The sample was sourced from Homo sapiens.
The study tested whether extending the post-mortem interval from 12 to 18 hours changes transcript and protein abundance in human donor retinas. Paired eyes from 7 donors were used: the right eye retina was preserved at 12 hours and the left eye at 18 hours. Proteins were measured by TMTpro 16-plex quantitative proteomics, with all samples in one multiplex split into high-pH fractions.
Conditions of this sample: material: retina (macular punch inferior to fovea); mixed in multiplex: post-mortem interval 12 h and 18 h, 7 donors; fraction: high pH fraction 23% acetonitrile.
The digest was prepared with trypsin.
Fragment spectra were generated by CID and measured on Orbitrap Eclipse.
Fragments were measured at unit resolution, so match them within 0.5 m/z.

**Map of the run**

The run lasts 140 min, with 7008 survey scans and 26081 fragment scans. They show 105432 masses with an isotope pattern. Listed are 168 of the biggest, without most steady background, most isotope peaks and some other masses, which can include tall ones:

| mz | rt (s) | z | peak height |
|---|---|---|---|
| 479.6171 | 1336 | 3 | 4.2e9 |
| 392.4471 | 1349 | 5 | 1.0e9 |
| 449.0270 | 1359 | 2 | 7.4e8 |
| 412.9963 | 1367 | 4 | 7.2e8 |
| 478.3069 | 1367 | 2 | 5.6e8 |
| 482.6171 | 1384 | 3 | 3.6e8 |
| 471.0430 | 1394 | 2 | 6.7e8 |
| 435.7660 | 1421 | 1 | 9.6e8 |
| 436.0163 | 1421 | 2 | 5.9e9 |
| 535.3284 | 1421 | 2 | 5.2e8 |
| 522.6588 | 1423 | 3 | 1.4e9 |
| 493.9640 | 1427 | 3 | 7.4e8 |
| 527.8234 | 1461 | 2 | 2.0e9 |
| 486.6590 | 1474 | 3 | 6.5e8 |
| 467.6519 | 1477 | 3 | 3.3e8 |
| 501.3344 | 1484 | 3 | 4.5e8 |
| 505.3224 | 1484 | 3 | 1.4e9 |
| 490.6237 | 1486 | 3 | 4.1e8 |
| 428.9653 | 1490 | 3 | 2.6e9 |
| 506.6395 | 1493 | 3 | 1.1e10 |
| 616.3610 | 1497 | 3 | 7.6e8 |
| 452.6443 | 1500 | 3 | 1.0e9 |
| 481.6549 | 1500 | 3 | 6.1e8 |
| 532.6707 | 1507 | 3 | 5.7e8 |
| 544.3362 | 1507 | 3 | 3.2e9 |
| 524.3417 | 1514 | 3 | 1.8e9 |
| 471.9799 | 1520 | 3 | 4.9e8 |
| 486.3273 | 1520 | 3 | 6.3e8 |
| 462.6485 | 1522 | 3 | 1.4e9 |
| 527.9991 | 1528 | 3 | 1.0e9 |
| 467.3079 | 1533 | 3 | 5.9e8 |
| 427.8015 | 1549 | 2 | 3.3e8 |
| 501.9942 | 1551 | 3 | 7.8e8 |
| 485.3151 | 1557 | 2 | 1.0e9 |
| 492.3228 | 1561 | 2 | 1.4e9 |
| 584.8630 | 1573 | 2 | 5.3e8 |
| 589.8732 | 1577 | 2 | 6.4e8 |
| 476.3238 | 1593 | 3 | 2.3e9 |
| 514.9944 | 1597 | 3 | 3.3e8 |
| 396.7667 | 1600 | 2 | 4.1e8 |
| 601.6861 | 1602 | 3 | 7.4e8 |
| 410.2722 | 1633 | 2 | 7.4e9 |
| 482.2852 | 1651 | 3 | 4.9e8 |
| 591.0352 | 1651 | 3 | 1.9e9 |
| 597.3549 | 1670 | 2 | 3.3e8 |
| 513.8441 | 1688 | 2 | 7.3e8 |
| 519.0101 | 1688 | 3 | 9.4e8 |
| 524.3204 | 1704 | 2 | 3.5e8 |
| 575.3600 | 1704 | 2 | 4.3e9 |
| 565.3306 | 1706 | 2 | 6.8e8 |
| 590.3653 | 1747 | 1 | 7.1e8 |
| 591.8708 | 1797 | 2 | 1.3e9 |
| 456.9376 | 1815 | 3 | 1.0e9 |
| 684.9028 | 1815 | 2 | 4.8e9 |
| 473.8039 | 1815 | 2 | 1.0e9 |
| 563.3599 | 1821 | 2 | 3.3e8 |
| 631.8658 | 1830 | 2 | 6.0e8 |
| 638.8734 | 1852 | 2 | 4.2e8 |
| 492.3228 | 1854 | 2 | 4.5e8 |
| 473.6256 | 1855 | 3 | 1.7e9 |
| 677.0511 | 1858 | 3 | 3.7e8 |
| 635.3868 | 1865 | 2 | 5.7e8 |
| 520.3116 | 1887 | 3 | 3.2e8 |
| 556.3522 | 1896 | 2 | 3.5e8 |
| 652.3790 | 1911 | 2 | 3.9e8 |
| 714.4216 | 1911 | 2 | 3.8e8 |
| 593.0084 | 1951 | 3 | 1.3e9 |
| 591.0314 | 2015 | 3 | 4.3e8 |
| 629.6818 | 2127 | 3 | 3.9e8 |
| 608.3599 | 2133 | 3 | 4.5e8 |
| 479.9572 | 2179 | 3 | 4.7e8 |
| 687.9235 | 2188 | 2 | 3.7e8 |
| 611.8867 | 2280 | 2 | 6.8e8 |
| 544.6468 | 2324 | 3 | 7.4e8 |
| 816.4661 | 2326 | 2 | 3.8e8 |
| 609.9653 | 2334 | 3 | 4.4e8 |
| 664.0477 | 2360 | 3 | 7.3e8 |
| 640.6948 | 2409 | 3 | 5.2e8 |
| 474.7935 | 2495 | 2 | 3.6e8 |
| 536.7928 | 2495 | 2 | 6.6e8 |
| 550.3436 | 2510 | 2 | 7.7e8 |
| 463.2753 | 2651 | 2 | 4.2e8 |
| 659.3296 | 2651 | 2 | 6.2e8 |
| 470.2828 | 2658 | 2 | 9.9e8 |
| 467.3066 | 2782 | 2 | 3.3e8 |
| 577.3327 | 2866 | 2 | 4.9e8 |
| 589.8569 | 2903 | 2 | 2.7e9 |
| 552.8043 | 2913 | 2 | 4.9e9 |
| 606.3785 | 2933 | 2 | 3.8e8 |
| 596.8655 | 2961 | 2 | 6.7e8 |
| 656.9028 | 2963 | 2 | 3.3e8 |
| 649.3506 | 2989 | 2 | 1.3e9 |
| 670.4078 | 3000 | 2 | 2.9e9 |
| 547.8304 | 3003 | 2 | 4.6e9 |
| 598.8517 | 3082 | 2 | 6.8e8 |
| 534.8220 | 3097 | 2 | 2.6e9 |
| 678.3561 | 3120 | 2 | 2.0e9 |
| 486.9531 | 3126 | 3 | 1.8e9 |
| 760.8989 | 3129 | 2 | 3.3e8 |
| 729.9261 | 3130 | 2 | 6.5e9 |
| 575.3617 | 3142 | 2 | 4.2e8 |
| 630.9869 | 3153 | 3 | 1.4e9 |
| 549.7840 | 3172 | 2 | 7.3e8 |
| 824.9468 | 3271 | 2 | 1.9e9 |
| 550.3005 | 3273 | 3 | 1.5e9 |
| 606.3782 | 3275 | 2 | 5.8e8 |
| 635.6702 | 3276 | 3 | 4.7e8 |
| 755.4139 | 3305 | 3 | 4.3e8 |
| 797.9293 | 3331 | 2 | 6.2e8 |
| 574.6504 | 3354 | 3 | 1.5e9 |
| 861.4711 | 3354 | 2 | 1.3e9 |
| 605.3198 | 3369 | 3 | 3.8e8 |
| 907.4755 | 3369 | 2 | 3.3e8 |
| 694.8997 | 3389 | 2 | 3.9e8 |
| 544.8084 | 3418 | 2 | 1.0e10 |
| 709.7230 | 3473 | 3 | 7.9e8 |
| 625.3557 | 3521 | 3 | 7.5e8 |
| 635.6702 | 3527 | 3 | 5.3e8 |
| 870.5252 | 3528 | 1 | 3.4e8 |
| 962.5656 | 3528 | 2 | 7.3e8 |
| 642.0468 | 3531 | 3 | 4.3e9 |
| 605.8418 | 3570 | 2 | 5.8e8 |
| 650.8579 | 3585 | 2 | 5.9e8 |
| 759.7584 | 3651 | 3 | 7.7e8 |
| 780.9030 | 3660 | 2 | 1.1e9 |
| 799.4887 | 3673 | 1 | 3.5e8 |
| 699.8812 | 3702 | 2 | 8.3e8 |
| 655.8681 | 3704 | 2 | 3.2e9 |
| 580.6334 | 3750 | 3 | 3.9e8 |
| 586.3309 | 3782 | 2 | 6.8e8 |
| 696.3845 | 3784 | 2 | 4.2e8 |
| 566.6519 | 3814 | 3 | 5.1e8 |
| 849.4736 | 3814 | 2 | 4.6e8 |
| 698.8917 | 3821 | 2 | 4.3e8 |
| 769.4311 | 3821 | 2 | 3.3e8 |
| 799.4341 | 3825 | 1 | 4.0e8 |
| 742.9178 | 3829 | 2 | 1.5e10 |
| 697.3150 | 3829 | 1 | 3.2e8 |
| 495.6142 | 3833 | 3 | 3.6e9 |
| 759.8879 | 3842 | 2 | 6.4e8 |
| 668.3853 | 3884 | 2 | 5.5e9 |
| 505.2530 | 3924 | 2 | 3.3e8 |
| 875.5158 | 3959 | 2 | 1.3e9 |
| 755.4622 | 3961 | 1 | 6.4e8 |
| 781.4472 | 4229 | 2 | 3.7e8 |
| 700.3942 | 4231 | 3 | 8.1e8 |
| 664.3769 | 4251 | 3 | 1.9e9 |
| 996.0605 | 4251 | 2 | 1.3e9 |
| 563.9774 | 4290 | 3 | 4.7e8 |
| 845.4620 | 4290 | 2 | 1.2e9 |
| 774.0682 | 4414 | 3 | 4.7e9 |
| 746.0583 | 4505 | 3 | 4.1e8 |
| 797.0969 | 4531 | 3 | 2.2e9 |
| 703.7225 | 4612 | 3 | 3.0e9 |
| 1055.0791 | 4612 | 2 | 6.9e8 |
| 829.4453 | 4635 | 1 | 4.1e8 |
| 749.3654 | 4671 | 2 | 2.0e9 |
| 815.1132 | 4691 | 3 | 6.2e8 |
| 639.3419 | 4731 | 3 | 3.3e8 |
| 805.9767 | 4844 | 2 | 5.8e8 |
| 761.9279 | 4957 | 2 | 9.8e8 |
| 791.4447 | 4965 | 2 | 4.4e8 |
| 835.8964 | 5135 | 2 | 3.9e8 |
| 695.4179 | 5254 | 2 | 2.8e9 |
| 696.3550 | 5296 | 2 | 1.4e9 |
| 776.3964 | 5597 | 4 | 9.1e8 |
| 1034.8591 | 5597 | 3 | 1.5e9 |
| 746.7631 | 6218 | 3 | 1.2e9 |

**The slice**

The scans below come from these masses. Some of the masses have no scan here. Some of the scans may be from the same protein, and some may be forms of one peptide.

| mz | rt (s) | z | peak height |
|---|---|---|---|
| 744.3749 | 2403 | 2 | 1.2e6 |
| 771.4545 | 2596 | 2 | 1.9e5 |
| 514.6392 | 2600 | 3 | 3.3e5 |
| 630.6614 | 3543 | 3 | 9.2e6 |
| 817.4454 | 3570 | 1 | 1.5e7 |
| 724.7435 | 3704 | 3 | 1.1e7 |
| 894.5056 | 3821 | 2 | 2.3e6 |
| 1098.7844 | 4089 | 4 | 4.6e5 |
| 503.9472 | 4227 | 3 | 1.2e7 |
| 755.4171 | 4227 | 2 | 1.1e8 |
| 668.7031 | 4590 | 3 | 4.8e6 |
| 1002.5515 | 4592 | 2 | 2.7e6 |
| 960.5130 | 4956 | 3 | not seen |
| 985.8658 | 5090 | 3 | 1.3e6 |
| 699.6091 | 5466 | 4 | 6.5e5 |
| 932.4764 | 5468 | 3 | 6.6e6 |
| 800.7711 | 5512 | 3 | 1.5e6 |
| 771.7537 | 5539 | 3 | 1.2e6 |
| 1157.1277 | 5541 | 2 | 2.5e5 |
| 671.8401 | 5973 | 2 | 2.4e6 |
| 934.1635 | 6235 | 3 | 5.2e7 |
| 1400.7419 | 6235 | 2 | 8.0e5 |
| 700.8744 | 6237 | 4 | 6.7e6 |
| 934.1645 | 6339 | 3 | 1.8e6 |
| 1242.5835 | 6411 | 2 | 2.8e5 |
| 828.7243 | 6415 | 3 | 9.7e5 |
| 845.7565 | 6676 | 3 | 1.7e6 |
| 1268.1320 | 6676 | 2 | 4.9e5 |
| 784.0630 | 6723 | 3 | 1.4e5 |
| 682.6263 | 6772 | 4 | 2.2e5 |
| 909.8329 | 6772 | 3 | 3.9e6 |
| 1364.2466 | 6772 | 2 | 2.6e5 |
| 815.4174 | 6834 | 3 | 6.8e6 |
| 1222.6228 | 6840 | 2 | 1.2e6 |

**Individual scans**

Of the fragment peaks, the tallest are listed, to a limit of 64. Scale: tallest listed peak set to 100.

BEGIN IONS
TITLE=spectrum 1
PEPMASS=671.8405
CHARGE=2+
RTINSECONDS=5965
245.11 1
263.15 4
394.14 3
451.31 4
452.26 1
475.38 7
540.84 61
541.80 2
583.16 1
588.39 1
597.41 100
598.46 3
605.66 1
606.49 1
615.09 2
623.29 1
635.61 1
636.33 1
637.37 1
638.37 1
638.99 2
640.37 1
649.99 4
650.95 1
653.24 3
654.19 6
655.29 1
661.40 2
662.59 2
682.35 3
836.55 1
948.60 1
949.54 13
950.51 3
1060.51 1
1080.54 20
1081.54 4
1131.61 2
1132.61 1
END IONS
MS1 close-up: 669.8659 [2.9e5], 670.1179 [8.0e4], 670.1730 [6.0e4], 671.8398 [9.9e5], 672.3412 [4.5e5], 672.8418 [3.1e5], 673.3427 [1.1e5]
Proposed peptide: (+304.21)-FDDPGLMLM
Probability correct: 99%
Source protein: X-ray repair cross-complementing protein 6 (XRCC6, P12956)
Fragment matches:
m/z 263.15: y2
m/z 394.14: y3
m/z 661.40: y6
m/z 682.35: b3
m/z 949.54: b6
m/z 1080.54: b7
m/z 950.51: b6 iso1
m/z 1081.54: b7 iso1

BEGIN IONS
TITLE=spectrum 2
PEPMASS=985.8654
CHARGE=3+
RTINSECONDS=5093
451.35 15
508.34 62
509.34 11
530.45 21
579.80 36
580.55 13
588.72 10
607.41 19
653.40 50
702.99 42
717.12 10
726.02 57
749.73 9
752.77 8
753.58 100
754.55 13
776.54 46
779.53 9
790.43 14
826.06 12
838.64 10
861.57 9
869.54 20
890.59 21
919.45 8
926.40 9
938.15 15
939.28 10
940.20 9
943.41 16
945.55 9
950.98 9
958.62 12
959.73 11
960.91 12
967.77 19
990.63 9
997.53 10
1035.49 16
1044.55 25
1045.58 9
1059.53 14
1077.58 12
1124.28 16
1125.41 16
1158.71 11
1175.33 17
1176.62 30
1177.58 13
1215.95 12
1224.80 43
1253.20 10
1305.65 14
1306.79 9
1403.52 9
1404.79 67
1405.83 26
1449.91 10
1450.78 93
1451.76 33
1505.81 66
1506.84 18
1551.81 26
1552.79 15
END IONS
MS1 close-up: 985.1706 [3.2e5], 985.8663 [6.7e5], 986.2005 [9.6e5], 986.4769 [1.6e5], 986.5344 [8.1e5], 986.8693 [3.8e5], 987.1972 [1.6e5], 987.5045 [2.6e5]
Proposed peptide: (+304.21)-IVSGEAESVEVTPENLQDFVGK(+304.21)
Probability correct: 99%
Source protein: Lon protease homolog, mitochondrial (LONP1, P36776)
Fragment matches:
m/z 451.35: y1
m/z 508.34: y2
m/z 607.41: y3
m/z 869.54: y5
m/z 997.53: y6
m/z 1450.78: y10
m/z 726.02: y10(2+)
m/z 1551.81: y11
m/z 776.54: y11(2+)
m/z 826.06: y12(2+)
m/z 890.59: y13(2+)
m/z 790.43: b5
m/z 861.57: b6
m/z 990.63: b7
m/z 1077.58: b8
m/z 1305.65: b10
m/z 653.40: b10(2+)
m/z 1404.79: b11
m/z 702.99: b11(2+)
m/z 1505.81: b12
m/z 753.58: b12(2+)
m/z 1175.33: b19(2+)
m/z 1253.20: b21(2+)
m/z 1059.53: b8-H2O
m/z 1158.71: b9-H2O
m/z 1176.62: b9 or y19(2+)
m/z 1224.80: b20(2+) or y8
m/z 509.34: y2 iso1
m/z 1306.79: b10 iso1
m/z 1405.83: b11 iso1
m/z 1451.76: y10 iso1
m/z 1506.84: b12 iso1
m/z 1552.79: y11 iso1

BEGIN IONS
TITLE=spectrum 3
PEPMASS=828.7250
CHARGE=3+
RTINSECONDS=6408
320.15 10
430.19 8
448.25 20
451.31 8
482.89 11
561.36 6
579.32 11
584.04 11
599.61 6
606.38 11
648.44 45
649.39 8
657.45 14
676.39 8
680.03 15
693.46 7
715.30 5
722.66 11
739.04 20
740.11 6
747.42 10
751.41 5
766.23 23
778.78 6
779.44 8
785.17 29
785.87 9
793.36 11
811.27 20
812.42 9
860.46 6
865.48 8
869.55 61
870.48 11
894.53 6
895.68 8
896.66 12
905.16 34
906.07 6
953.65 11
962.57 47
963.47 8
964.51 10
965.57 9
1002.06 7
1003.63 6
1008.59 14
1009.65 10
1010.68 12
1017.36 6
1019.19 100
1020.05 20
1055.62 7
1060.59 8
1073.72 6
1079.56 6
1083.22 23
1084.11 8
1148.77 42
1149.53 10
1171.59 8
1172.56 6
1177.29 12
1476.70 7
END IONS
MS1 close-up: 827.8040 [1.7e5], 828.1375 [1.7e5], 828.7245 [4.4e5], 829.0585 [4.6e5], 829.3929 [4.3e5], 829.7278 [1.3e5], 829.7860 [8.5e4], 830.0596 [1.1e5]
Proposed peptide: (+304.21)-ETASGDVDSFYNFADIQMGI
Probability correct: 90%
Source protein: Protein XRP2 (RP2, O75695)
Fragment matches:
m/z 320.15: y3
m/z 448.25: y4
m/z 561.36: y5
m/z 676.39: y6
m/z 747.42: y7
m/z 894.53: y8
m/z 1008.59: y9
m/z 1171.59: y10
m/z 606.38: b3
m/z 693.46: b4
m/z 865.48: b6
m/z 964.51: b7
m/z 482.89: b7(2+)
m/z 1079.56: b8
m/z 657.45: b10(2+)
m/z 1476.70: b11
m/z 739.04: b11(2+)
m/z 869.55: b13(2+)
m/z 905.16: b14(2+)
m/z 962.57: b15(2+)
m/z 1019.19: b16(2+)
m/z 1083.22: b17(2+)
m/z 1148.77: b18(2+)
m/z 1177.29: b19(2+)
m/z 430.19: y4-H2O
m/z 648.44: b10-H2O(2+)
m/z 860.46: b13-H2O(2+)
m/z 953.65: b15-H2O(2+)
m/z 1009.65: y9 iso1
m/z 1172.56: y10 iso1

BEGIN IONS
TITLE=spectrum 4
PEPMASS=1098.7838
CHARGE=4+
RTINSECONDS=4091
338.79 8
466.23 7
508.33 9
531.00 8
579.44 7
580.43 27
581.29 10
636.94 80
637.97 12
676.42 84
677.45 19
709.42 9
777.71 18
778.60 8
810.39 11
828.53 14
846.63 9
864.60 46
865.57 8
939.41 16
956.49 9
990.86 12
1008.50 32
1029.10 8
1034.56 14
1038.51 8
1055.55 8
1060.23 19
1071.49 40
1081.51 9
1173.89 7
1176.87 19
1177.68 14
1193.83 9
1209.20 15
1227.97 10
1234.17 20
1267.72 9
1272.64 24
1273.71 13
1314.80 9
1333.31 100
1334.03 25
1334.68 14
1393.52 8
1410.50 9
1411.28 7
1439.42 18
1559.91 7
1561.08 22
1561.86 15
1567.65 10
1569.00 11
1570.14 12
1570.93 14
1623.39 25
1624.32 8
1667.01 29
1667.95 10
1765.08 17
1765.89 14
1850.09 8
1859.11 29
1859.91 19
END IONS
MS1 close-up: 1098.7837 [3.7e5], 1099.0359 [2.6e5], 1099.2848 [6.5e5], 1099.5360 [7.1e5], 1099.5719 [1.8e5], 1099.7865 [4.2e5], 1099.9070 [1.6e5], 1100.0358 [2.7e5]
Proposed peptide: (+304.21)-THLC(+57.02)DVEIPGQGPM(+15.99)C(+57.02)ESNSTMPGPSLESPVSTPAGK(+304.21)
Probability correct: 75%
Could also be: (+304.21)-THLC(+57.02)DVEIPGQGPMC(+57.02)ESNSTM(+15.99)PGPSLESPVSTPAGK(+304.21) - 10%
These differ only in where the modification sits.
Source protein: Deaminated glutathione amidase (NIT1, Q86X76)
Fragment matches for the leading candidate:
m/z 508.33: y2
m/z 579.44: y3
m/z 676.42: y4
m/z 338.79: y4(2+)
m/z 864.60: y6
m/z 531.00: y8(2+)
m/z 1081.51: y19(2+)
m/z 1561.08: y28(2+)
m/z 466.23: b5(2+)
m/z 580.43: b7(2+)
m/z 1272.64: b8
m/z 636.94: b8(2+)
m/z 1008.50: b15(2+)
m/z 1173.89: b18(2+)
m/z 1267.72: b20(2+)
m/z 1333.31: b21(2+)
m/z 1410.50: b23(2+)
m/z 1623.39: b27(2+)
m/z 1667.01: b28(2+)
m/z 1765.08: b30(2+)
m/z 1850.09: b32-H2O(2+)
m/z 777.71: y5 or b11(2+)
m/z 1859.11: y16 or b32(2+)
m/z 677.45: y4 iso1
m/z 865.57: y6 iso1
m/z 1273.71: b8 iso1

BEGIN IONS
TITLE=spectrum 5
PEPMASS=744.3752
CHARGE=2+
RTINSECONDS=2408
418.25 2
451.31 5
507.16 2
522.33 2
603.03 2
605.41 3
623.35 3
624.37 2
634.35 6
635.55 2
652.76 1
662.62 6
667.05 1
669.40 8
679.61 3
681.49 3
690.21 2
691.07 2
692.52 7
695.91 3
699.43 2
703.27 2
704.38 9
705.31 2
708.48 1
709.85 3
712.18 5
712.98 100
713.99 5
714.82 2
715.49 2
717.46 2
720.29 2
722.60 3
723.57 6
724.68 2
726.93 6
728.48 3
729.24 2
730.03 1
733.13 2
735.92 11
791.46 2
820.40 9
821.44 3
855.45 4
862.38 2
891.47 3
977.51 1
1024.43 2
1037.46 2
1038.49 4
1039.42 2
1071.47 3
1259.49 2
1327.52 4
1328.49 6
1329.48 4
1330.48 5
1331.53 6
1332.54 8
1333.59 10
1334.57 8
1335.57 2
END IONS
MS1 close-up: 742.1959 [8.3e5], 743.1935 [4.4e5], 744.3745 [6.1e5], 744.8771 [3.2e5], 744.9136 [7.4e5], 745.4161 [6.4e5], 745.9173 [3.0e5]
Proposed peptide: no peptide assigned

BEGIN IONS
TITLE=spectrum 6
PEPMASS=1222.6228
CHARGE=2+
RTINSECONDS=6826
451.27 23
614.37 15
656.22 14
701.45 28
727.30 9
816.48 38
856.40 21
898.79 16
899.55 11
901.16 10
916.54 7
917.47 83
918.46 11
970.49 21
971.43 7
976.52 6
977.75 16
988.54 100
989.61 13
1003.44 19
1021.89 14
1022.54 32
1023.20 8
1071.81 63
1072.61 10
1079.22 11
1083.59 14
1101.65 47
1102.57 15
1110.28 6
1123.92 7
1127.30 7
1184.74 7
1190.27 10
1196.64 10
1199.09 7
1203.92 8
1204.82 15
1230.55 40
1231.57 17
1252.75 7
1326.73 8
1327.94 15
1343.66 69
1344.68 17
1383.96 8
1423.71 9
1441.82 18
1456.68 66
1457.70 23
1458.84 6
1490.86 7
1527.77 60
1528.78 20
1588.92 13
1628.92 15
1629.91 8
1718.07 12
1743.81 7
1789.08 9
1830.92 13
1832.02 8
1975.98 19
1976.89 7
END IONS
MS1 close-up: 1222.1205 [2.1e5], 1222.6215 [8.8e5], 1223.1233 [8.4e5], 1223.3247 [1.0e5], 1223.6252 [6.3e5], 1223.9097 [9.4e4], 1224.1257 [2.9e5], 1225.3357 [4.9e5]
Proposed peptide: (+42.01)-MNPAAEAEFNILLATDSYK(+304.21)
Probability correct: 99%
Source protein: Nicotinamide phosphoribosyltransferase (NAMPT, P43490)
Fragment matches:
m/z 451.27: y1
m/z 614.37: y2
m/z 701.45: y3
m/z 816.48: y4
m/z 917.47: y5
m/z 988.54: y6
m/z 1101.65: y7
m/z 1327.94: y9
m/z 1441.82: y10
m/z 1588.92: y11
m/z 1718.07: y12
m/z 1789.08: y13
m/z 1079.22: y17(2+)
m/z 656.22: b6
m/z 727.30: b7
m/z 856.40: b8
m/z 1003.44: b9
m/z 1230.55: b11
m/z 1343.66: b12
m/z 1456.68: b13
m/z 1527.77: b14
m/z 1628.92: b15
m/z 1743.81: b16
m/z 1830.92: b17
m/z 970.49: y6-H2O
m/z 1083.59: y7-H2O
m/z 1196.64: y8-H2O
m/z 1127.30: y18-H2O(2+)
m/z 1326.73: b12-NH3
m/z 1975.98: b18-H2O
m/z 918.46: y5 iso1
m/z 989.61: y6 iso1
m/z 1102.57: y7 iso1
m/z 1231.57: b11 iso1
m/z 1344.68: b12 iso1
m/z 1457.70: b13 iso1
m/z 1528.78: b14 iso1
m/z 1629.91: b15 iso1
m/z 1832.02: b17 iso1

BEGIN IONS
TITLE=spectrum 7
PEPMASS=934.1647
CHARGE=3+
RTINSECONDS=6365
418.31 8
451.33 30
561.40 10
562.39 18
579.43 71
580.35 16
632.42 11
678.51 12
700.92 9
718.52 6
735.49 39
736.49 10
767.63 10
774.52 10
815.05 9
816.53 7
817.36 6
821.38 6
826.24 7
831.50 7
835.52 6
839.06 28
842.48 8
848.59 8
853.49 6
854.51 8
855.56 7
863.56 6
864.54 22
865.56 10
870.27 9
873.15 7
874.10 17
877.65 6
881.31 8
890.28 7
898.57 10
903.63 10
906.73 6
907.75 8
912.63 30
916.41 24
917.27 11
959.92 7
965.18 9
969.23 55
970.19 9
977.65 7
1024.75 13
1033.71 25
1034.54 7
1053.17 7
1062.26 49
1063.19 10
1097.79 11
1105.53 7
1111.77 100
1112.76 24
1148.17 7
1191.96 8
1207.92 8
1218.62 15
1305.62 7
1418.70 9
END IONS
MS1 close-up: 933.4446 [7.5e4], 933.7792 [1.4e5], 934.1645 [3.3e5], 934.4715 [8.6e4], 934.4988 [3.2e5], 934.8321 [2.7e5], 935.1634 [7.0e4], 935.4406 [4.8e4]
Proposed peptide: (+304.21)-IDVN(+0.98)GDGELSLEEFIEGVQK(+304.21)
Probability correct: 80%
Could also be: something else - 20%
Source protein: Guanylyl cyclase-activating protein 1 (GUCA1A, P43080), if the peptide is right
Fragment matches:
m/z 451.33: y1
m/z 579.43: y2
m/z 678.51: y3
m/z 735.49: y4
m/z 864.54: y5
m/z 977.65: y6
m/z 848.59: y12(2+)
m/z 418.31: b1
m/z 632.42: b3
m/z 1105.53: b8
m/z 1218.62: b9
m/z 1305.62: b10
m/z 1418.70: b11
m/z 774.52: b12(2+)
m/z 839.06: b13(2+)
m/z 912.63: b14(2+)
m/z 969.23: b15(2+)
m/z 1033.71: b16(2+)
m/z 1062.26: b17(2+)
m/z 1111.77: b18(2+)
m/z 561.40: y2-H2O
m/z 562.39: y2-NH3
m/z 718.52: y4-NH3
m/z 700.92: b11-H2O(2+)
m/z 903.63: b14-H2O(2+)
m/z 959.92: b15-H2O(2+)
m/z 1024.75: b16-H2O(2+)
m/z 1053.17: b17-H2O(2+)
m/z 580.35: y2 iso1
m/z 736.49: y4 iso1
m/z 865.56: y5 iso1

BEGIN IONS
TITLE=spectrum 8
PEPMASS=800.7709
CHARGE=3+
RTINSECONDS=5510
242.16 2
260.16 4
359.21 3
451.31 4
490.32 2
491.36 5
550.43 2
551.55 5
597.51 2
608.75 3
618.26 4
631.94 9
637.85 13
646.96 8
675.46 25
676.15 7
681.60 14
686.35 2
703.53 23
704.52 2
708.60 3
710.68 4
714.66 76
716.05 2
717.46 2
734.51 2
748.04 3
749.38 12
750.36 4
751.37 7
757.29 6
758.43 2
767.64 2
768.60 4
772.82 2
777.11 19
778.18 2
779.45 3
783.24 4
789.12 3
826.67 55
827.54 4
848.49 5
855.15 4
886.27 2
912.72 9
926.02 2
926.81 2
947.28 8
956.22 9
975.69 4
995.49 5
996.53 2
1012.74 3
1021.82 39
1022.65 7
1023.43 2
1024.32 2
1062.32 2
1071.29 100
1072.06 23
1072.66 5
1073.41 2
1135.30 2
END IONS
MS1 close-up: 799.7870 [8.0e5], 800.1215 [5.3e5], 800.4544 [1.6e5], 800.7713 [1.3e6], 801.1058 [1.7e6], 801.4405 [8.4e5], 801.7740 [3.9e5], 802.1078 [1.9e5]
Proposed peptide: (+304.21)-DK(+304.21)EPDVLFVGDSMVQL
Probability correct: 99%
Source protein: Platelet-activating factor acetylhydrolase IB subunit alpha2 (PAFAH1B2, P68402)
Fragment matches:
m/z 260.16: y2
m/z 359.21: y3
m/z 490.32: y4
m/z 749.38: y7
m/z 848.49: y8
m/z 995.49: y9
m/z 491.36: b3(2+)
m/z 597.51: b5(2+)
m/z 646.96: b6(2+)
m/z 703.53: b7(2+)
m/z 777.11: b8(2+)
m/z 826.67: b9(2+)
m/z 855.15: b10(2+)
m/z 912.72: b11(2+)
m/z 956.22: b12(2+)
m/z 1021.82: b13(2+)
m/z 1071.29: b14(2+)
m/z 1135.30: b15(2+)
m/z 242.16: y2-H2O
m/z 675.46: y6-NH3
m/z 947.28: b12-H2O(2+)
m/z 750.36: y7 iso1
m/z 996.53: y9 iso1

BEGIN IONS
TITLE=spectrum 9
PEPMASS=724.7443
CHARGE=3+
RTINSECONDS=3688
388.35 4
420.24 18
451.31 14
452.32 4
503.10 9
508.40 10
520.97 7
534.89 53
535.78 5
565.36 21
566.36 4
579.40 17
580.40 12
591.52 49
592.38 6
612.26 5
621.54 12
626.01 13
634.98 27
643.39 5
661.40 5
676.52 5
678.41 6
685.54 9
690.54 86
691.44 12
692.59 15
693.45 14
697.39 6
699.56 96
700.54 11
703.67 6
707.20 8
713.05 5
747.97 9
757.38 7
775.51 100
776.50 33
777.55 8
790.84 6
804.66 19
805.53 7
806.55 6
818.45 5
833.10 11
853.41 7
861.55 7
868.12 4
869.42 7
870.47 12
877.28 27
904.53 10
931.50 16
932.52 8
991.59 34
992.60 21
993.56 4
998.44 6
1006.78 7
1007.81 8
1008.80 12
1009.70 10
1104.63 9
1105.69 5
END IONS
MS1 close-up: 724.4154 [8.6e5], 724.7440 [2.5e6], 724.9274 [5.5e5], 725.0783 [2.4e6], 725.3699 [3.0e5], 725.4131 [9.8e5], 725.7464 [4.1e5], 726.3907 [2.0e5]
Proposed peptide: (+304.21)-DPAETLHLSEPLGGK(+304.21)
Probability correct: 99%
Source protein: Deaminated glutathione amidase (NIT1, Q86X76)
Fragment matches:
m/z 451.31: y1
m/z 508.40: y2
m/z 565.36: y3
m/z 678.41: y4
m/z 775.51: y5
m/z 388.35: y5(2+)
m/z 904.53: y6
m/z 991.59: y7
m/z 1104.63: y8
m/z 621.54: y9(2+)
m/z 877.28: y14(2+)
m/z 420.24: b1
m/z 818.45: b5
m/z 931.50: b6
m/z 534.89: b7(2+)
m/z 591.52: b8(2+)
m/z 634.98: b9(2+)
m/z 699.56: b10(2+)
m/z 747.97: b11(2+)
m/z 804.66: b12(2+)
m/z 833.10: b13(2+)
m/z 861.55: b14(2+)
m/z 661.40: y4-NH3
m/z 626.01: b9-H2O(2+)
m/z 690.54: b10-H2O(2+)
m/z 452.32: y1 iso1
m/z 566.36: y3 iso1
m/z 776.50: y5 iso1
m/z 932.52: b6 iso1
m/z 992.60: y7 iso1
m/z 1105.69: y8 iso1

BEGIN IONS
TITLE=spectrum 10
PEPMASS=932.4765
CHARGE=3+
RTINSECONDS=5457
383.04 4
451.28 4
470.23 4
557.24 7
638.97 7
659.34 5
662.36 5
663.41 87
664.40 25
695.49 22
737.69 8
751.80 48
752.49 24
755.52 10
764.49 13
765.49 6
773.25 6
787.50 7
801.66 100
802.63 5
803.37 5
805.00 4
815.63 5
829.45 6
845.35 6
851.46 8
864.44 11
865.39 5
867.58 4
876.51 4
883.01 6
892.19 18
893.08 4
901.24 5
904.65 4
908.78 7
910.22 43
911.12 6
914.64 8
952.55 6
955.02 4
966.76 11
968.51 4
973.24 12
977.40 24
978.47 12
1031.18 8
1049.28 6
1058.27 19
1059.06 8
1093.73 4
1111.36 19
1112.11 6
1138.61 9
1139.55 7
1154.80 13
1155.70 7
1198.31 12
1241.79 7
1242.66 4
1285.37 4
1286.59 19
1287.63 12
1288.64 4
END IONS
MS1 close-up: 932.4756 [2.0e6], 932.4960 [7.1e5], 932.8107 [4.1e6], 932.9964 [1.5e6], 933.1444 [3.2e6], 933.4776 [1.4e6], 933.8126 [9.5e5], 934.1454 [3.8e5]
Proposed peptide: (+42.01)-AISSSSC(+57.02)ELPLVAVC(+57.02)QVTSTPDK(+304.21)
Probability correct: 99%
Source protein: Deaminated glutathione amidase (NIT1, Q86X76)
Fragment matches:
m/z 451.28: y1
m/z 663.41: y3
m/z 764.49: y4
m/z 851.46: y5
m/z 952.55: y6
m/z 755.52: y11(2+)
m/z 805.00: y12(2+)
m/z 910.22: y14(2+)
m/z 966.76: y15(2+)
m/z 1031.18: y16(2+)
m/z 1111.36: y17(2+)
m/z 1154.80: y18(2+)
m/z 1198.31: y19(2+)
m/z 1241.79: y20(2+)
m/z 1285.37: y21(2+)
m/z 977.40: b9
m/z 1286.59: b12
m/z 973.24: b18(2+)
m/z 470.23: b5-H2O
m/z 557.24: b6-H2O
m/z 1058.27: b20-H2O(2+)
m/z 664.40: y3 iso1
m/z 765.49: y4 iso1
m/z 978.47: b9 iso1
m/z 1287.63: b12 iso1

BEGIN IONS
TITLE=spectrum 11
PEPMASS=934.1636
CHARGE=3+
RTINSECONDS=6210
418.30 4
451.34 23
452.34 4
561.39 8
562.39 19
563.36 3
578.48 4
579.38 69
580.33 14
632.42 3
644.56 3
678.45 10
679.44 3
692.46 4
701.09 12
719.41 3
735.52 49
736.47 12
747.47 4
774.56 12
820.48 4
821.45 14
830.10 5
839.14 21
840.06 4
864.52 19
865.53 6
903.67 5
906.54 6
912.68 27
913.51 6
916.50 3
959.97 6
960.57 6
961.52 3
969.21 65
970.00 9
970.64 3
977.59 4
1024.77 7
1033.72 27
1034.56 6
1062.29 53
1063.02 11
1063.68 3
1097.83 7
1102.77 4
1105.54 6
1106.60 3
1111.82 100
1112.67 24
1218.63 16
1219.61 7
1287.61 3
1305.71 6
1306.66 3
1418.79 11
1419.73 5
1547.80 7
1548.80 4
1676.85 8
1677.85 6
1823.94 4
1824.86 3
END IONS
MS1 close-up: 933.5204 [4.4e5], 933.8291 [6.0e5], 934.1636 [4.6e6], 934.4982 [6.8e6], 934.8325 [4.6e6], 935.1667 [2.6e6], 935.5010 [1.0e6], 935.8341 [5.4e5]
Proposed peptide: (+304.21)-IDVN(+0.98)GDGELSLEEFIEGVQK(+304.21)
Probability correct: 95%
Source protein: Guanylyl cyclase-activating protein 1 (GUCA1A, P43080)
Fragment matches:
m/z 451.34: y1
m/z 579.38: y2
m/z 678.45: y3
m/z 735.52: y4
m/z 864.52: y5
m/z 977.59: y6
m/z 418.30: b1
m/z 632.42: b3
m/z 747.47: b4
m/z 1105.54: b8
m/z 1218.63: b9
m/z 1305.71: b10
m/z 1418.79: b11
m/z 1547.80: b12
m/z 774.56: b12(2+)
m/z 1676.85: b13
m/z 839.14: b13(2+)
m/z 1823.94: b14
m/z 912.68: b14(2+)
m/z 969.21: b15(2+)
m/z 1033.72: b16(2+)
m/z 1062.29: b17(2+)
m/z 1111.82: b18(2+)
m/z 561.39: y2-H2O
m/z 562.39: y2-NH3
m/z 1287.61: b10-H2O
m/z 701.09: b11-H2O(2+)
m/z 830.10: b13-H2O(2+)
m/z 959.97: b15-H2O(2+)
m/z 1102.77: b18-H2O(2+)
m/z 719.41: a4
m/z 452.34: y1 iso1
m/z 563.36: y2-NH3 iso1
m/z 580.33: y2 iso1
m/z 679.44: y3 iso1
m/z 736.47: y4 iso1
m/z 865.53: y5 iso1
m/z 1219.61: b9 iso1
m/z 1306.66: b10 iso1
m/z 1419.73: b11 iso1
m/z 1548.80: b12 iso1
m/z 1677.85: b13 iso1

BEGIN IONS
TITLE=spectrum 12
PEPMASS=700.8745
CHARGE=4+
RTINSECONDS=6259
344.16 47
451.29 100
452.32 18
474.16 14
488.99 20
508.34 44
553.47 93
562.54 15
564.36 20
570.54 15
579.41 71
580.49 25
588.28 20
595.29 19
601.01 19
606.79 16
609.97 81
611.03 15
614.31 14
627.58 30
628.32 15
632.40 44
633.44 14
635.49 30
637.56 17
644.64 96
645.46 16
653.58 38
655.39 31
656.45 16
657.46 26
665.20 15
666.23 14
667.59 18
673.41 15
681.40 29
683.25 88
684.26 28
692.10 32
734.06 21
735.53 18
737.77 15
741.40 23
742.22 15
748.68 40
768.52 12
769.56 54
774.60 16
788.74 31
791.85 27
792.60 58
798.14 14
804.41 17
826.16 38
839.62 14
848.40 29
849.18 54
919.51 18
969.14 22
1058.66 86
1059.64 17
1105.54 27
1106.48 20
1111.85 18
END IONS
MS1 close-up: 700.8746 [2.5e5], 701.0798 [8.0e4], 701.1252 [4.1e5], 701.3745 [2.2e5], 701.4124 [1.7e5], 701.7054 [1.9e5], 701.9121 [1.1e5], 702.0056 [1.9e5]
The same neutral mass as scan 11, at another charge. The peaks in common include that scan's b3, b8, b12(2+), b15(2+), b18(2+), y1, y2 and y4.
Proposed peptide: (+304.21)-IDVN(+0.98)GDGELSLEEFIEGVQK(+304.21)
Probability correct: 90%
Source protein: Guanylyl cyclase-activating protein 1 (GUCA1A, P43080)
Fragment matches:
m/z 451.29: y1
m/z 579.41: y2
m/z 735.53: y4
m/z 627.58: y8(2+)
m/z 692.10: y9(2+)
m/z 748.68: y10(2+)
m/z 791.85: y11(2+)
m/z 848.40: y12(2+)
m/z 632.40: b3
m/z 804.41: b5
m/z 919.51: b6
m/z 1105.54: b8
m/z 653.58: b10(2+)
m/z 774.60: b12(2+)
m/z 969.14: b15(2+)
m/z 1111.85: b18(2+)
m/z 614.31: b3-H2O
m/z 452.32: y1 iso1
m/z 580.49: y2 iso1
m/z 633.44: b3 iso1
m/z 1106.48: b8 iso1

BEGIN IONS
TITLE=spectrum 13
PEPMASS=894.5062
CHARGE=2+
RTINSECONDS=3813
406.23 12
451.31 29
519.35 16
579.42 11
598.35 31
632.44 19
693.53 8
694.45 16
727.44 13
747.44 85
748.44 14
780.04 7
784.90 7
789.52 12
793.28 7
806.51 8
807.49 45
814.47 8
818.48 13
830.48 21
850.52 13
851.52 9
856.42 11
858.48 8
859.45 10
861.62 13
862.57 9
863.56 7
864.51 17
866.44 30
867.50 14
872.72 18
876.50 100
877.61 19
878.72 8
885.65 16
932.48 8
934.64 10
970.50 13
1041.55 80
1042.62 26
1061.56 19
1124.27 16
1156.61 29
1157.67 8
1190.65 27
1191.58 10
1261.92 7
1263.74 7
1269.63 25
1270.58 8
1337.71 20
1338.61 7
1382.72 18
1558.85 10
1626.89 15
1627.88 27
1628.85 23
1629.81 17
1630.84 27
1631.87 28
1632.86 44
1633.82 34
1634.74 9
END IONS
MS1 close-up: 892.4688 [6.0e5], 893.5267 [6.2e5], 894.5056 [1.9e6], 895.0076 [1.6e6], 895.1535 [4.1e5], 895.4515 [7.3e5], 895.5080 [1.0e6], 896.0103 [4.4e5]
Proposed peptide: (+304.21)-TILDANEEFK(+304.21)
Probability correct: 99%
Source protein: Vesicle transport protein SEC20 (BNIP1, Q12981)
Fragment matches:
m/z 451.31: y1
m/z 598.35: y2
m/z 727.44: y3
m/z 856.42: y4
m/z 970.50: y5
m/z 1041.55: y6
m/z 1156.61: y7
m/z 1269.63: y8
m/z 1382.72: y9
m/z 406.23: b1
m/z 519.35: b2
m/z 632.44: b3
m/z 747.44: b4
m/z 818.48: b5
m/z 932.48: b6
m/z 1061.56: b7
m/z 1190.65: b8
m/z 1337.71: b9
m/z 885.65: p-H2O(2+)
m/z 748.44: b4 iso1
m/z 1042.62: y6 iso1
m/z 1157.67: y7 iso1
m/z 1191.58: b8 iso1
m/z 1270.58: y8 iso1
m/z 1338.61: b9 iso1

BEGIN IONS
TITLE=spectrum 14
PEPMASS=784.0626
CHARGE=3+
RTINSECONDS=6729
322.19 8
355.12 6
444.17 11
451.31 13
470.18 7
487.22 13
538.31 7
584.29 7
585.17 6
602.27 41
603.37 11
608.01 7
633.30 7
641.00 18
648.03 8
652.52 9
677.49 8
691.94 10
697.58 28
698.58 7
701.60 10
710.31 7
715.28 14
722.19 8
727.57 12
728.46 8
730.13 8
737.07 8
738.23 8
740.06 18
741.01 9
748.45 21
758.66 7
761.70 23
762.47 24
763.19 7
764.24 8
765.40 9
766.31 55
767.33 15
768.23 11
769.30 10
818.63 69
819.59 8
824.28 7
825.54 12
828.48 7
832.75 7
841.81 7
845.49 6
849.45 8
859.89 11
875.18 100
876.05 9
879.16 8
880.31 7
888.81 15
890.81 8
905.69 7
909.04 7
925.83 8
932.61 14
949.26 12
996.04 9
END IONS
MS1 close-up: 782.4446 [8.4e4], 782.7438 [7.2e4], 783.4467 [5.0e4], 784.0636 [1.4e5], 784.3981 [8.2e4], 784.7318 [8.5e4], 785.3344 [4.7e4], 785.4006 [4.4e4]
Proposed peptide: (+304.21)-GYQGDPSSALLELLDPEQN
Probability correct: 90%
Source protein: Lon protease homolog, mitochondrial (LONP1, P36776)
Fragment matches:
m/z 487.22: y4
m/z 602.27: y5
m/z 715.28: y6
m/z 828.48: y7
m/z 710.31: b4
m/z 825.54: b5
m/z 641.00: b10(2+)
m/z 697.58: b11(2+)
m/z 818.63: b13(2+)
m/z 875.18: b14(2+)
m/z 932.61: b15(2+)
m/z 603.37: y5 iso1

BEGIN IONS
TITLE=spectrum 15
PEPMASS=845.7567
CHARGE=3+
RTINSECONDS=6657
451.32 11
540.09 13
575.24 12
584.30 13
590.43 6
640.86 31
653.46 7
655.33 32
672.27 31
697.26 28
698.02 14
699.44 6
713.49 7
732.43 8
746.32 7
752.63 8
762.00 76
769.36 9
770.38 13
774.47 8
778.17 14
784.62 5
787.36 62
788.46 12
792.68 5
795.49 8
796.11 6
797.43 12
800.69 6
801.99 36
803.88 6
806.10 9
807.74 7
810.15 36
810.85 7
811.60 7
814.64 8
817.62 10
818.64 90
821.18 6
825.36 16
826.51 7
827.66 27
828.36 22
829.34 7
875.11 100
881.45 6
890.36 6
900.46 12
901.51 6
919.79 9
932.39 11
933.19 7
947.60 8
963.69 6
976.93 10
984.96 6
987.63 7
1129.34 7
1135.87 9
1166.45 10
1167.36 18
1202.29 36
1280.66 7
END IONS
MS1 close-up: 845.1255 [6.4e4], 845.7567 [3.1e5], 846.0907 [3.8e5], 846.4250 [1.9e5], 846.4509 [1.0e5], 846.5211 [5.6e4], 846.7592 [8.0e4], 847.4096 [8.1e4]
Against scan 14, the neutral mass is about 185.08 Da heavier. Recurring here: scan 14's b5, b10(2+), b11(2+), b13(2+), b14(2+) and b15(2+). Moved by the same mass: that scan's y4 to 672.27 (y6 here), y5 to 787.36 (y7 here), y6 to 900.46 (y8 here).
Proposed peptide: (+304.21)-GYQGDPSSALLELLDPEQNAN
Probability correct: 90%
Source protein: Lon protease homolog, mitochondrial (LONP1, P36776)
Fragment matches:
m/z 575.24: y5
m/z 672.27: y6
m/z 787.36: y7
m/z 900.46: y8
m/z 653.46: b3
m/z 825.36: b5
m/z 584.30: b9(2+)
m/z 1280.66: b10
m/z 640.86: b10(2+)
m/z 697.26: b11(2+)
m/z 762.00: b12(2+)
m/z 818.64: b13(2+)
m/z 875.11: b14(2+)
m/z 932.39: b15(2+)
m/z 1166.45: b19(2+)
m/z 1202.29: b20(2+)
m/z 769.36: y7-H2O
m/z 797.43: a5
m/z 788.46: y7 iso1
m/z 826.51: b5 iso1
m/z 901.51: y8 iso1

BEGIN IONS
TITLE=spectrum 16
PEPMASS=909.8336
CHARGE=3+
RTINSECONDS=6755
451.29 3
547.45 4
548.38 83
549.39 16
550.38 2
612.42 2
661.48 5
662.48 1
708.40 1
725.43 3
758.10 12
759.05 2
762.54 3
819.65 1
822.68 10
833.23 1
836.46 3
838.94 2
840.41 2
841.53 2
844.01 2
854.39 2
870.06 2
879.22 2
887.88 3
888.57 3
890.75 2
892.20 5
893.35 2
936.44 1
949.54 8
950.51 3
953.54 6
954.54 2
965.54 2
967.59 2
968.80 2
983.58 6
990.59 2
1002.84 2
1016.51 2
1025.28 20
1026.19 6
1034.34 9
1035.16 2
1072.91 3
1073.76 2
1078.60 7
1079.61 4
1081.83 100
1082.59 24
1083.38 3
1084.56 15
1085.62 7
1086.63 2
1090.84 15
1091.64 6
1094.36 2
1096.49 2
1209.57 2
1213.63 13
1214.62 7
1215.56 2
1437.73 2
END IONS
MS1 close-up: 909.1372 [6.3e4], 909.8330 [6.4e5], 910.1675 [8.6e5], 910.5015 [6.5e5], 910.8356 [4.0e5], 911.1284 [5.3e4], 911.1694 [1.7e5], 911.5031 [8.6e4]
Proposed peptide: NLEALALDLMEPEQAVDLTLPK(+304.21)
Probability correct: 99%
Source protein: X-ray repair cross-complementing protein 6 (XRCC6, P12956)
Fragment matches:
m/z 451.29: y1
m/z 548.38: y2
m/z 661.48: y3
m/z 762.54: y4
m/z 758.10: y11(2+)
m/z 822.68: y12(2+)
m/z 725.43: b7
m/z 840.41: b8
m/z 953.54: b9
m/z 1084.56: b10
m/z 1213.63: b11
m/z 983.58: b18(2+)
m/z 1034.34: b19(2+)
m/z 1090.84: b20(2+)
m/z 1025.28: b19-H2O(2+)
m/z 1081.83: b20-H2O(2+)
m/z 549.39: y2 iso1
m/z 662.48: y3 iso1
m/z 954.54: b9 iso1
m/z 1085.62: b10 iso1
m/z 1214.62: b11 iso1

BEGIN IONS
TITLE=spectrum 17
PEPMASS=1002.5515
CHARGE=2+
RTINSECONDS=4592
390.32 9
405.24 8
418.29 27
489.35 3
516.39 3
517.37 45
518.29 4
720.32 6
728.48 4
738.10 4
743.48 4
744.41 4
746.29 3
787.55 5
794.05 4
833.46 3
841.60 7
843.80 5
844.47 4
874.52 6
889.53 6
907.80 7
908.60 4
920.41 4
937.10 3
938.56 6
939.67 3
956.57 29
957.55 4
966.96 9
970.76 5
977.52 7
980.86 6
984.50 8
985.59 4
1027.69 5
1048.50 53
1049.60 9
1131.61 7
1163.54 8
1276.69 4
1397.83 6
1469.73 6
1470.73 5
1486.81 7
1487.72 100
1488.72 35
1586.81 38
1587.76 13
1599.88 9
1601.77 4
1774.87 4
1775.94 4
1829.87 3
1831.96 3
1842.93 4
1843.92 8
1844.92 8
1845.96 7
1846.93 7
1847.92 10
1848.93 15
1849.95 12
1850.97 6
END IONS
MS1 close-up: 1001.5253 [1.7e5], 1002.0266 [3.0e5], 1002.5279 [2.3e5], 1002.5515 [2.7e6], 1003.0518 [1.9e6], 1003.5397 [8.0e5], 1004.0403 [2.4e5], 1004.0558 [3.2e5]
Proposed peptide: (+304.21)-IVPNIDAGSIISDTER
Probability correct: 99%
Source protein: Neurobeachin (NBEA, Q8NFP9)
Fragment matches:
m/z 405.24: y3
m/z 720.32: y6
m/z 833.46: y7
m/z 920.41: y8
m/z 977.52: y9
m/z 1048.50: y10
m/z 1163.54: y11
m/z 1276.69: y12
m/z 1487.72: y14
m/z 1586.81: y15
m/z 794.05: y15(2+)
m/z 418.29: b1
m/z 517.37: b2
m/z 728.48: b4
m/z 841.60: b5
m/z 956.57: b6
m/z 1027.69: b7
m/z 1397.83: b11
m/z 1599.88: b13
m/z 1829.87: b15
m/z 1469.73: y14-H2O
m/z 938.56: b6-H2O
m/z 390.32: a1
m/z 518.29: b2 iso1
m/z 957.55: b6 iso1
m/z 1049.60: y10 iso1
m/z 1488.72: y14 iso1
m/z 1587.76: y15 iso1

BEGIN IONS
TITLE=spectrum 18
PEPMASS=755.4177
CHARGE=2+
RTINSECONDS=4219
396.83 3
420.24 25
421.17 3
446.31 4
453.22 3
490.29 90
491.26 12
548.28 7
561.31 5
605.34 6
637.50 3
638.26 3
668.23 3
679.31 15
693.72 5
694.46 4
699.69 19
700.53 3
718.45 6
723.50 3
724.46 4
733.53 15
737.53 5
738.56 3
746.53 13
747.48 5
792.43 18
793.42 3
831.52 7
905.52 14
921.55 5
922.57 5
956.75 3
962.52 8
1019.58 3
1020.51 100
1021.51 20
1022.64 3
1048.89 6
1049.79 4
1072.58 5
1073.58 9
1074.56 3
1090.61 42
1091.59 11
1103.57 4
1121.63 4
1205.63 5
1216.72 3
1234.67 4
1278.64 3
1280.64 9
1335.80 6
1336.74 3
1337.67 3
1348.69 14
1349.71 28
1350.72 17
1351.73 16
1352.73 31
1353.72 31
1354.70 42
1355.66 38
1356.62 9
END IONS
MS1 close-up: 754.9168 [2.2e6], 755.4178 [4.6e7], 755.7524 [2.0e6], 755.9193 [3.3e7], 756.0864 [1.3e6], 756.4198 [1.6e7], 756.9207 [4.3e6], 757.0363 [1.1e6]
Proposed peptide: (+304.21)-DQMLLDTLTR
Probability correct: 99%
Source protein: Guanylyl cyclase-activating protein 1 (GUCA1A, P43080)
Fragment matches:
m/z 490.29: y4
m/z 605.34: y5
m/z 718.45: y6
m/z 831.52: y7
m/z 962.52: y8
m/z 1090.61: y9
m/z 420.24: b1
m/z 548.28: b2
m/z 679.31: b3
m/z 792.43: b4
m/z 905.52: b5
m/z 1020.51: b6
m/z 1121.63: b7
m/z 1234.67: b8
m/z 1335.80: b9
m/z 1072.58: y9-H2O
m/z 1073.58: y9-NH3
m/z 1103.57: b7-H2O
m/z 1216.72: b8-H2O
m/z 746.53: p-H2O(2+)
m/z 421.17: b1 iso1
m/z 491.26: y4 iso1
m/z 793.42: b4 iso1
m/z 1021.51: b6 iso1
m/z 1074.56: y9-NH3 iso1
m/z 1091.59: y9 iso1
m/z 1336.74: b9 iso1

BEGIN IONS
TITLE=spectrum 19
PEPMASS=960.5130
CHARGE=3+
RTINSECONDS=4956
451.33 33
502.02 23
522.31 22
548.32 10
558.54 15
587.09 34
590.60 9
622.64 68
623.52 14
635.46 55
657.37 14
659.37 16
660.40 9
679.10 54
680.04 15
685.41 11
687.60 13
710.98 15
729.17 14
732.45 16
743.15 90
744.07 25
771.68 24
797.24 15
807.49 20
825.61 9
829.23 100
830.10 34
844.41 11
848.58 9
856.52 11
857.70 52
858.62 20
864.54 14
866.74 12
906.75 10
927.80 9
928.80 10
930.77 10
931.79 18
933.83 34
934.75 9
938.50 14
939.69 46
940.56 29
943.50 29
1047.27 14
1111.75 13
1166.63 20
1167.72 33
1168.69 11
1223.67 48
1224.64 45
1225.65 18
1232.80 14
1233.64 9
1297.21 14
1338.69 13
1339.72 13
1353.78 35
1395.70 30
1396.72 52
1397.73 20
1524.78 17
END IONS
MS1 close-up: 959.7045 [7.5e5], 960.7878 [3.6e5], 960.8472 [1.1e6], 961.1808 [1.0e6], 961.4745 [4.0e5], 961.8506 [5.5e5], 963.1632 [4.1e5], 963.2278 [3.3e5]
Proposed peptide: (+304.21)-AATHGLM(+15.99)LGALQGDGPLPAELEELR
Probability correct: 99%
Source protein: RUS family member 1 (RUSF1, Q96GQ5)
Fragment matches:
m/z 659.37: y5
m/z 1223.67: y11
m/z 1338.69: y12
m/z 1395.70: y13
m/z 939.69: y18(2+)
m/z 548.32: b3
m/z 685.41: b4
m/z 502.02: b7(2+)
m/z 558.54: b8(2+)
m/z 587.09: b9(2+)
m/z 622.64: b10(2+)
m/z 679.10: b11(2+)
m/z 743.15: b12(2+)
m/z 771.68: b13(2+)
m/z 829.23: b14(2+)
m/z 857.70: b15(2+)
m/z 1167.72: b21(2+)
m/z 938.50: y8-H2O
m/z 848.58: b15-H2O(2+)
m/z 657.37: a4
m/z 1166.63: y10 or y22(2+)
m/z 660.40: y5 iso1
m/z 1224.64: y11 iso1

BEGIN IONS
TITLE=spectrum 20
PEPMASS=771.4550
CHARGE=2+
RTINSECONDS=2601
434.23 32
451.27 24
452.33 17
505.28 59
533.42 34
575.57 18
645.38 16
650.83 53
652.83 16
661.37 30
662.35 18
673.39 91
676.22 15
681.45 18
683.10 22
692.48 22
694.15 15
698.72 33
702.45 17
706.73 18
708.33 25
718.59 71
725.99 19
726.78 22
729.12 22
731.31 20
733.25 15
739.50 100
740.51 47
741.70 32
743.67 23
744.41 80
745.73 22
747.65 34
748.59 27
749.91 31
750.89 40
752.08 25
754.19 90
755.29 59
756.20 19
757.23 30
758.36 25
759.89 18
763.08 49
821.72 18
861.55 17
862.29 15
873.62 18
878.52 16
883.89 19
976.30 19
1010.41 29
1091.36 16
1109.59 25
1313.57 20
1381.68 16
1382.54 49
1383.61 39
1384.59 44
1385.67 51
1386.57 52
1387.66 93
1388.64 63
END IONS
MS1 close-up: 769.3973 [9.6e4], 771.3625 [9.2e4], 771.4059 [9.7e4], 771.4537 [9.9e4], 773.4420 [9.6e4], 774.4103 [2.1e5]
Proposed peptide: (+304.21)-EVQISTEK(+304.21)
Probability correct: 85%
Could also be: something else - 15%
Source protein: Intermembrane lipid transfer protein VPS13C (VPS13C, Q709C8)
Fragment matches:
m/z 451.27: y1
m/z 681.45: y3
m/z 434.23: b1
m/z 533.42: b2
m/z 661.37: b3
m/z 861.55: b5
m/z 505.28: a2

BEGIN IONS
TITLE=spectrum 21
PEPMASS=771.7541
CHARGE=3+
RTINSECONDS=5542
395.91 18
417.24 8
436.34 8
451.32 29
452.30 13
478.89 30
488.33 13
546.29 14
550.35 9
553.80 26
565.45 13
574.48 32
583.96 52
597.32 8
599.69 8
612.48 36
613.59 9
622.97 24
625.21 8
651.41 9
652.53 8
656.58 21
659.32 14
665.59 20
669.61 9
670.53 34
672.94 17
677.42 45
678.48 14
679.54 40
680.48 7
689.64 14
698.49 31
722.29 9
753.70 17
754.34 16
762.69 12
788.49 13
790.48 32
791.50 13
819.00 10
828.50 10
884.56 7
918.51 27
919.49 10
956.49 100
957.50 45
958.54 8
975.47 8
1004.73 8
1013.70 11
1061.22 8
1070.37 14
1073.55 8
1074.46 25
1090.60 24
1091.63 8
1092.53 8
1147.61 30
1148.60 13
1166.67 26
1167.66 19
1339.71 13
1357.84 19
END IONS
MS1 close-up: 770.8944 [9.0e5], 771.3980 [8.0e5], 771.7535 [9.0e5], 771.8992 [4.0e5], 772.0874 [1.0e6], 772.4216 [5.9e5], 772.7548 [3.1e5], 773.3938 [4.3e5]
Relative to scan 19, this peptide measures about 566.28 Da lighter. The peaks in common include scan 19's y5. Shifted by that mass, divided by the ion's charge: scan 19's b15(2+) to 574.48 (b9(2+) here), b21(2+) to 884.56 (b15(2+) here).
Proposed peptide: (+304.21)-MLGALQGDGPLPAELEELR
Probability correct: 99%
Source protein: RUS family member 1 (RUSF1, Q96GQ5)
Fragment matches:
m/z 417.24: y3
m/z 546.29: y4
m/z 659.32: y5
m/z 788.49: y6
m/z 956.49: y8
m/z 478.89: y8(2+)
m/z 1166.67: y10
m/z 583.96: y10(2+)
m/z 612.48: y11(2+)
m/z 698.49: y13(2+)
m/z 762.69: y14(2+)
m/z 436.34: b1
m/z 677.42: b4
m/z 790.48: b5
m/z 918.51: b6
m/z 975.47: b7
m/z 1090.60: b8
m/z 1147.61: b9
m/z 574.48: b9(2+)
m/z 622.97: b10(2+)
m/z 1357.84: b11
m/z 679.54: b11(2+)
m/z 884.56: b15(2+)
m/z 1013.70: b17(2+)
m/z 1070.37: b18(2+)
m/z 1073.55: b8-NH3
m/z 565.45: b9-H2O(2+)
m/z 1339.71: b11-H2O
m/z 1004.73: b17-H2O(2+)
m/z 1061.22: b18-H2O(2+)
m/z 819.00: y15(2+) or b14-H2O(2+)
m/z 678.48: b4 iso1
m/z 791.50: b5 iso1
m/z 919.49: b6 iso1
m/z 957.50: y8 iso1
m/z 1091.63: b8 iso1
m/z 1148.60: b9 iso1
m/z 1167.66: y10 iso1

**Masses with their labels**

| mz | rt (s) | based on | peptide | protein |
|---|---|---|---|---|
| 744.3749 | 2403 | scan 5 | unknown | - |
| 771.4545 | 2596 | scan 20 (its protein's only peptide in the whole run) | (+304.21)-EVQISTEK(+304.21) | VPS13C (rests on one peptide) |
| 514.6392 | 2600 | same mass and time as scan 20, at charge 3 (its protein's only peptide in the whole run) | (+304.21)-EVQISTEK(+304.21) | VPS13C (rests on one peptide) |
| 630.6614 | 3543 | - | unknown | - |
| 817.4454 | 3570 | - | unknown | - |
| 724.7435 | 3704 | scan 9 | (+304.21)-DPAETLHLSEPLGGK(+304.21) | NIT1 |
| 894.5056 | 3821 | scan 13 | (+304.21)-TILDANEEFK(+304.21) | BNIP1 |
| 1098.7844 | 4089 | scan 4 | (+304.21)-THLC(+57.02)DVEIPGQGPM(+15.99)C(+57.02)ESNSTMPGPSLESPVSTPAGK(+304.21) (site uncertain) | NIT1 |
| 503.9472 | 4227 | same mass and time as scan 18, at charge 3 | (+304.21)-DQMLLDTLTR | GUCA1A |
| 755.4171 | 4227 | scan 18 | (+304.21)-DQMLLDTLTR | GUCA1A |
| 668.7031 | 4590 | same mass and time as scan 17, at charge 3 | (+304.21)-IVPNIDAGSIISDTER | NBEA |
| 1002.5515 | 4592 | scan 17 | (+304.21)-IVPNIDAGSIISDTER | NBEA |
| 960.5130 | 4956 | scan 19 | (+304.21)-AATHGLM(+15.99)LGALQGDGPLPAELEELR | RUSF1 |
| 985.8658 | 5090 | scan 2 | (+304.21)-IVSGEAESVEVTPENLQDFVGK(+304.21) | LONP1 |
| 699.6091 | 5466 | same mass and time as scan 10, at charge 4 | (+42.01)-AISSSSC(+57.02)ELPLVAVC(+57.02)QVTSTPDK(+304.21) | NIT1 |
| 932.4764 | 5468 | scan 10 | (+42.01)-AISSSSC(+57.02)ELPLVAVC(+57.02)QVTSTPDK(+304.21) | NIT1 |
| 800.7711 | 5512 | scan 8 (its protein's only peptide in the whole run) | (+304.21)-DK(+304.21)EPDVLFVGDSMVQL | PAFAH1B2 (rests on one peptide) |
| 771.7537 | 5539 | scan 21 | (+304.21)-MLGALQGDGPLPAELEELR | RUSF1 |
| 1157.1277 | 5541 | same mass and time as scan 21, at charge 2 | (+304.21)-MLGALQGDGPLPAELEELR | RUSF1 |
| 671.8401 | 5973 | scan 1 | (+304.21)-FDDPGLMLM | XRCC6 |
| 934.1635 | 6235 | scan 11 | (+304.21)-IDVN(+0.98)GDGELSLEEFIEGVQK(+304.21) | GUCA1A |
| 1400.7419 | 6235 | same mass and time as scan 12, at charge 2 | (+304.21)-IDVN(+0.98)GDGELSLEEFIEGVQK(+304.21) | GUCA1A |
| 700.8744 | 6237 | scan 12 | (+304.21)-IDVN(+0.98)GDGELSLEEFIEGVQK(+304.21) | GUCA1A |
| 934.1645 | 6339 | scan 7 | (+304.21)-IDVN(+0.98)GDGELSLEEFIEGVQK(+304.21) (uncertain) | GUCA1A, if the peptide is right |
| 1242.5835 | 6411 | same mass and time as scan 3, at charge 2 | (+304.21)-ETASGDVDSFYNFADIQMGI | RP2 |
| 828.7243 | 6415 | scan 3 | (+304.21)-ETASGDVDSFYNFADIQMGI | RP2 |
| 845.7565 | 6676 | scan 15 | (+304.21)-GYQGDPSSALLELLDPEQNAN | LONP1 |
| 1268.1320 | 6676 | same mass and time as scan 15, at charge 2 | (+304.21)-GYQGDPSSALLELLDPEQNAN | LONP1 |
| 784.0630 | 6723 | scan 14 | (+304.21)-GYQGDPSSALLELLDPEQN | LONP1 |
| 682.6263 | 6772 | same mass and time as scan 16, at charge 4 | NLEALALDLMEPEQAVDLTLPK(+304.21) | XRCC6 |
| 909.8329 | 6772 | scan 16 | NLEALALDLMEPEQAVDLTLPK(+304.21) | XRCC6 |
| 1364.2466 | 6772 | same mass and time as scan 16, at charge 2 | NLEALALDLMEPEQAVDLTLPK(+304.21) | XRCC6 |
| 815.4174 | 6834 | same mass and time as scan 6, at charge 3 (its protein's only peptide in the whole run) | (+42.01)-MNPAAEAEFNILLATDSYK(+304.21) | NAMPT (rests on one peptide) |
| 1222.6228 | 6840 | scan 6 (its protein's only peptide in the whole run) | (+42.01)-MNPAAEAEFNILLATDSYK(+304.21) | NAMPT (rests on one peptide) |

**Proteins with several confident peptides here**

- Scans 1 and 16: 2 peptides of X-ray repair cross-complementing protein 6 (XRCC6, P12956). These scans cover residues 340-348 and 489-510 of its 609 residues.
- Scans 2, 14 and 15: 3 peptides of Lon protease homolog, mitochondrial (LONP1, P36776). These scans cover residues 598-618 and 727-748 of its 959 residues.
- Scans 4, 9 and 10: 3 peptides of Deaminated glutathione amidase (NIT1, Q86X76). These scans cover residues 38-60, 94-108 and 162-197 of its 327 residues.
- Scans 11, 12 and 18: 2 peptides of Guanylyl cyclase-activating protein 1 (GUCA1A, P43080). These scans cover residues 143-172 of its 201 residues. Scan 7 may belong here too.
- Scans 19 and 21: 2 peptides of RUS family member 1 (RUSF1, Q96GQ5). These scans cover residues 381-405 of its 468 residues.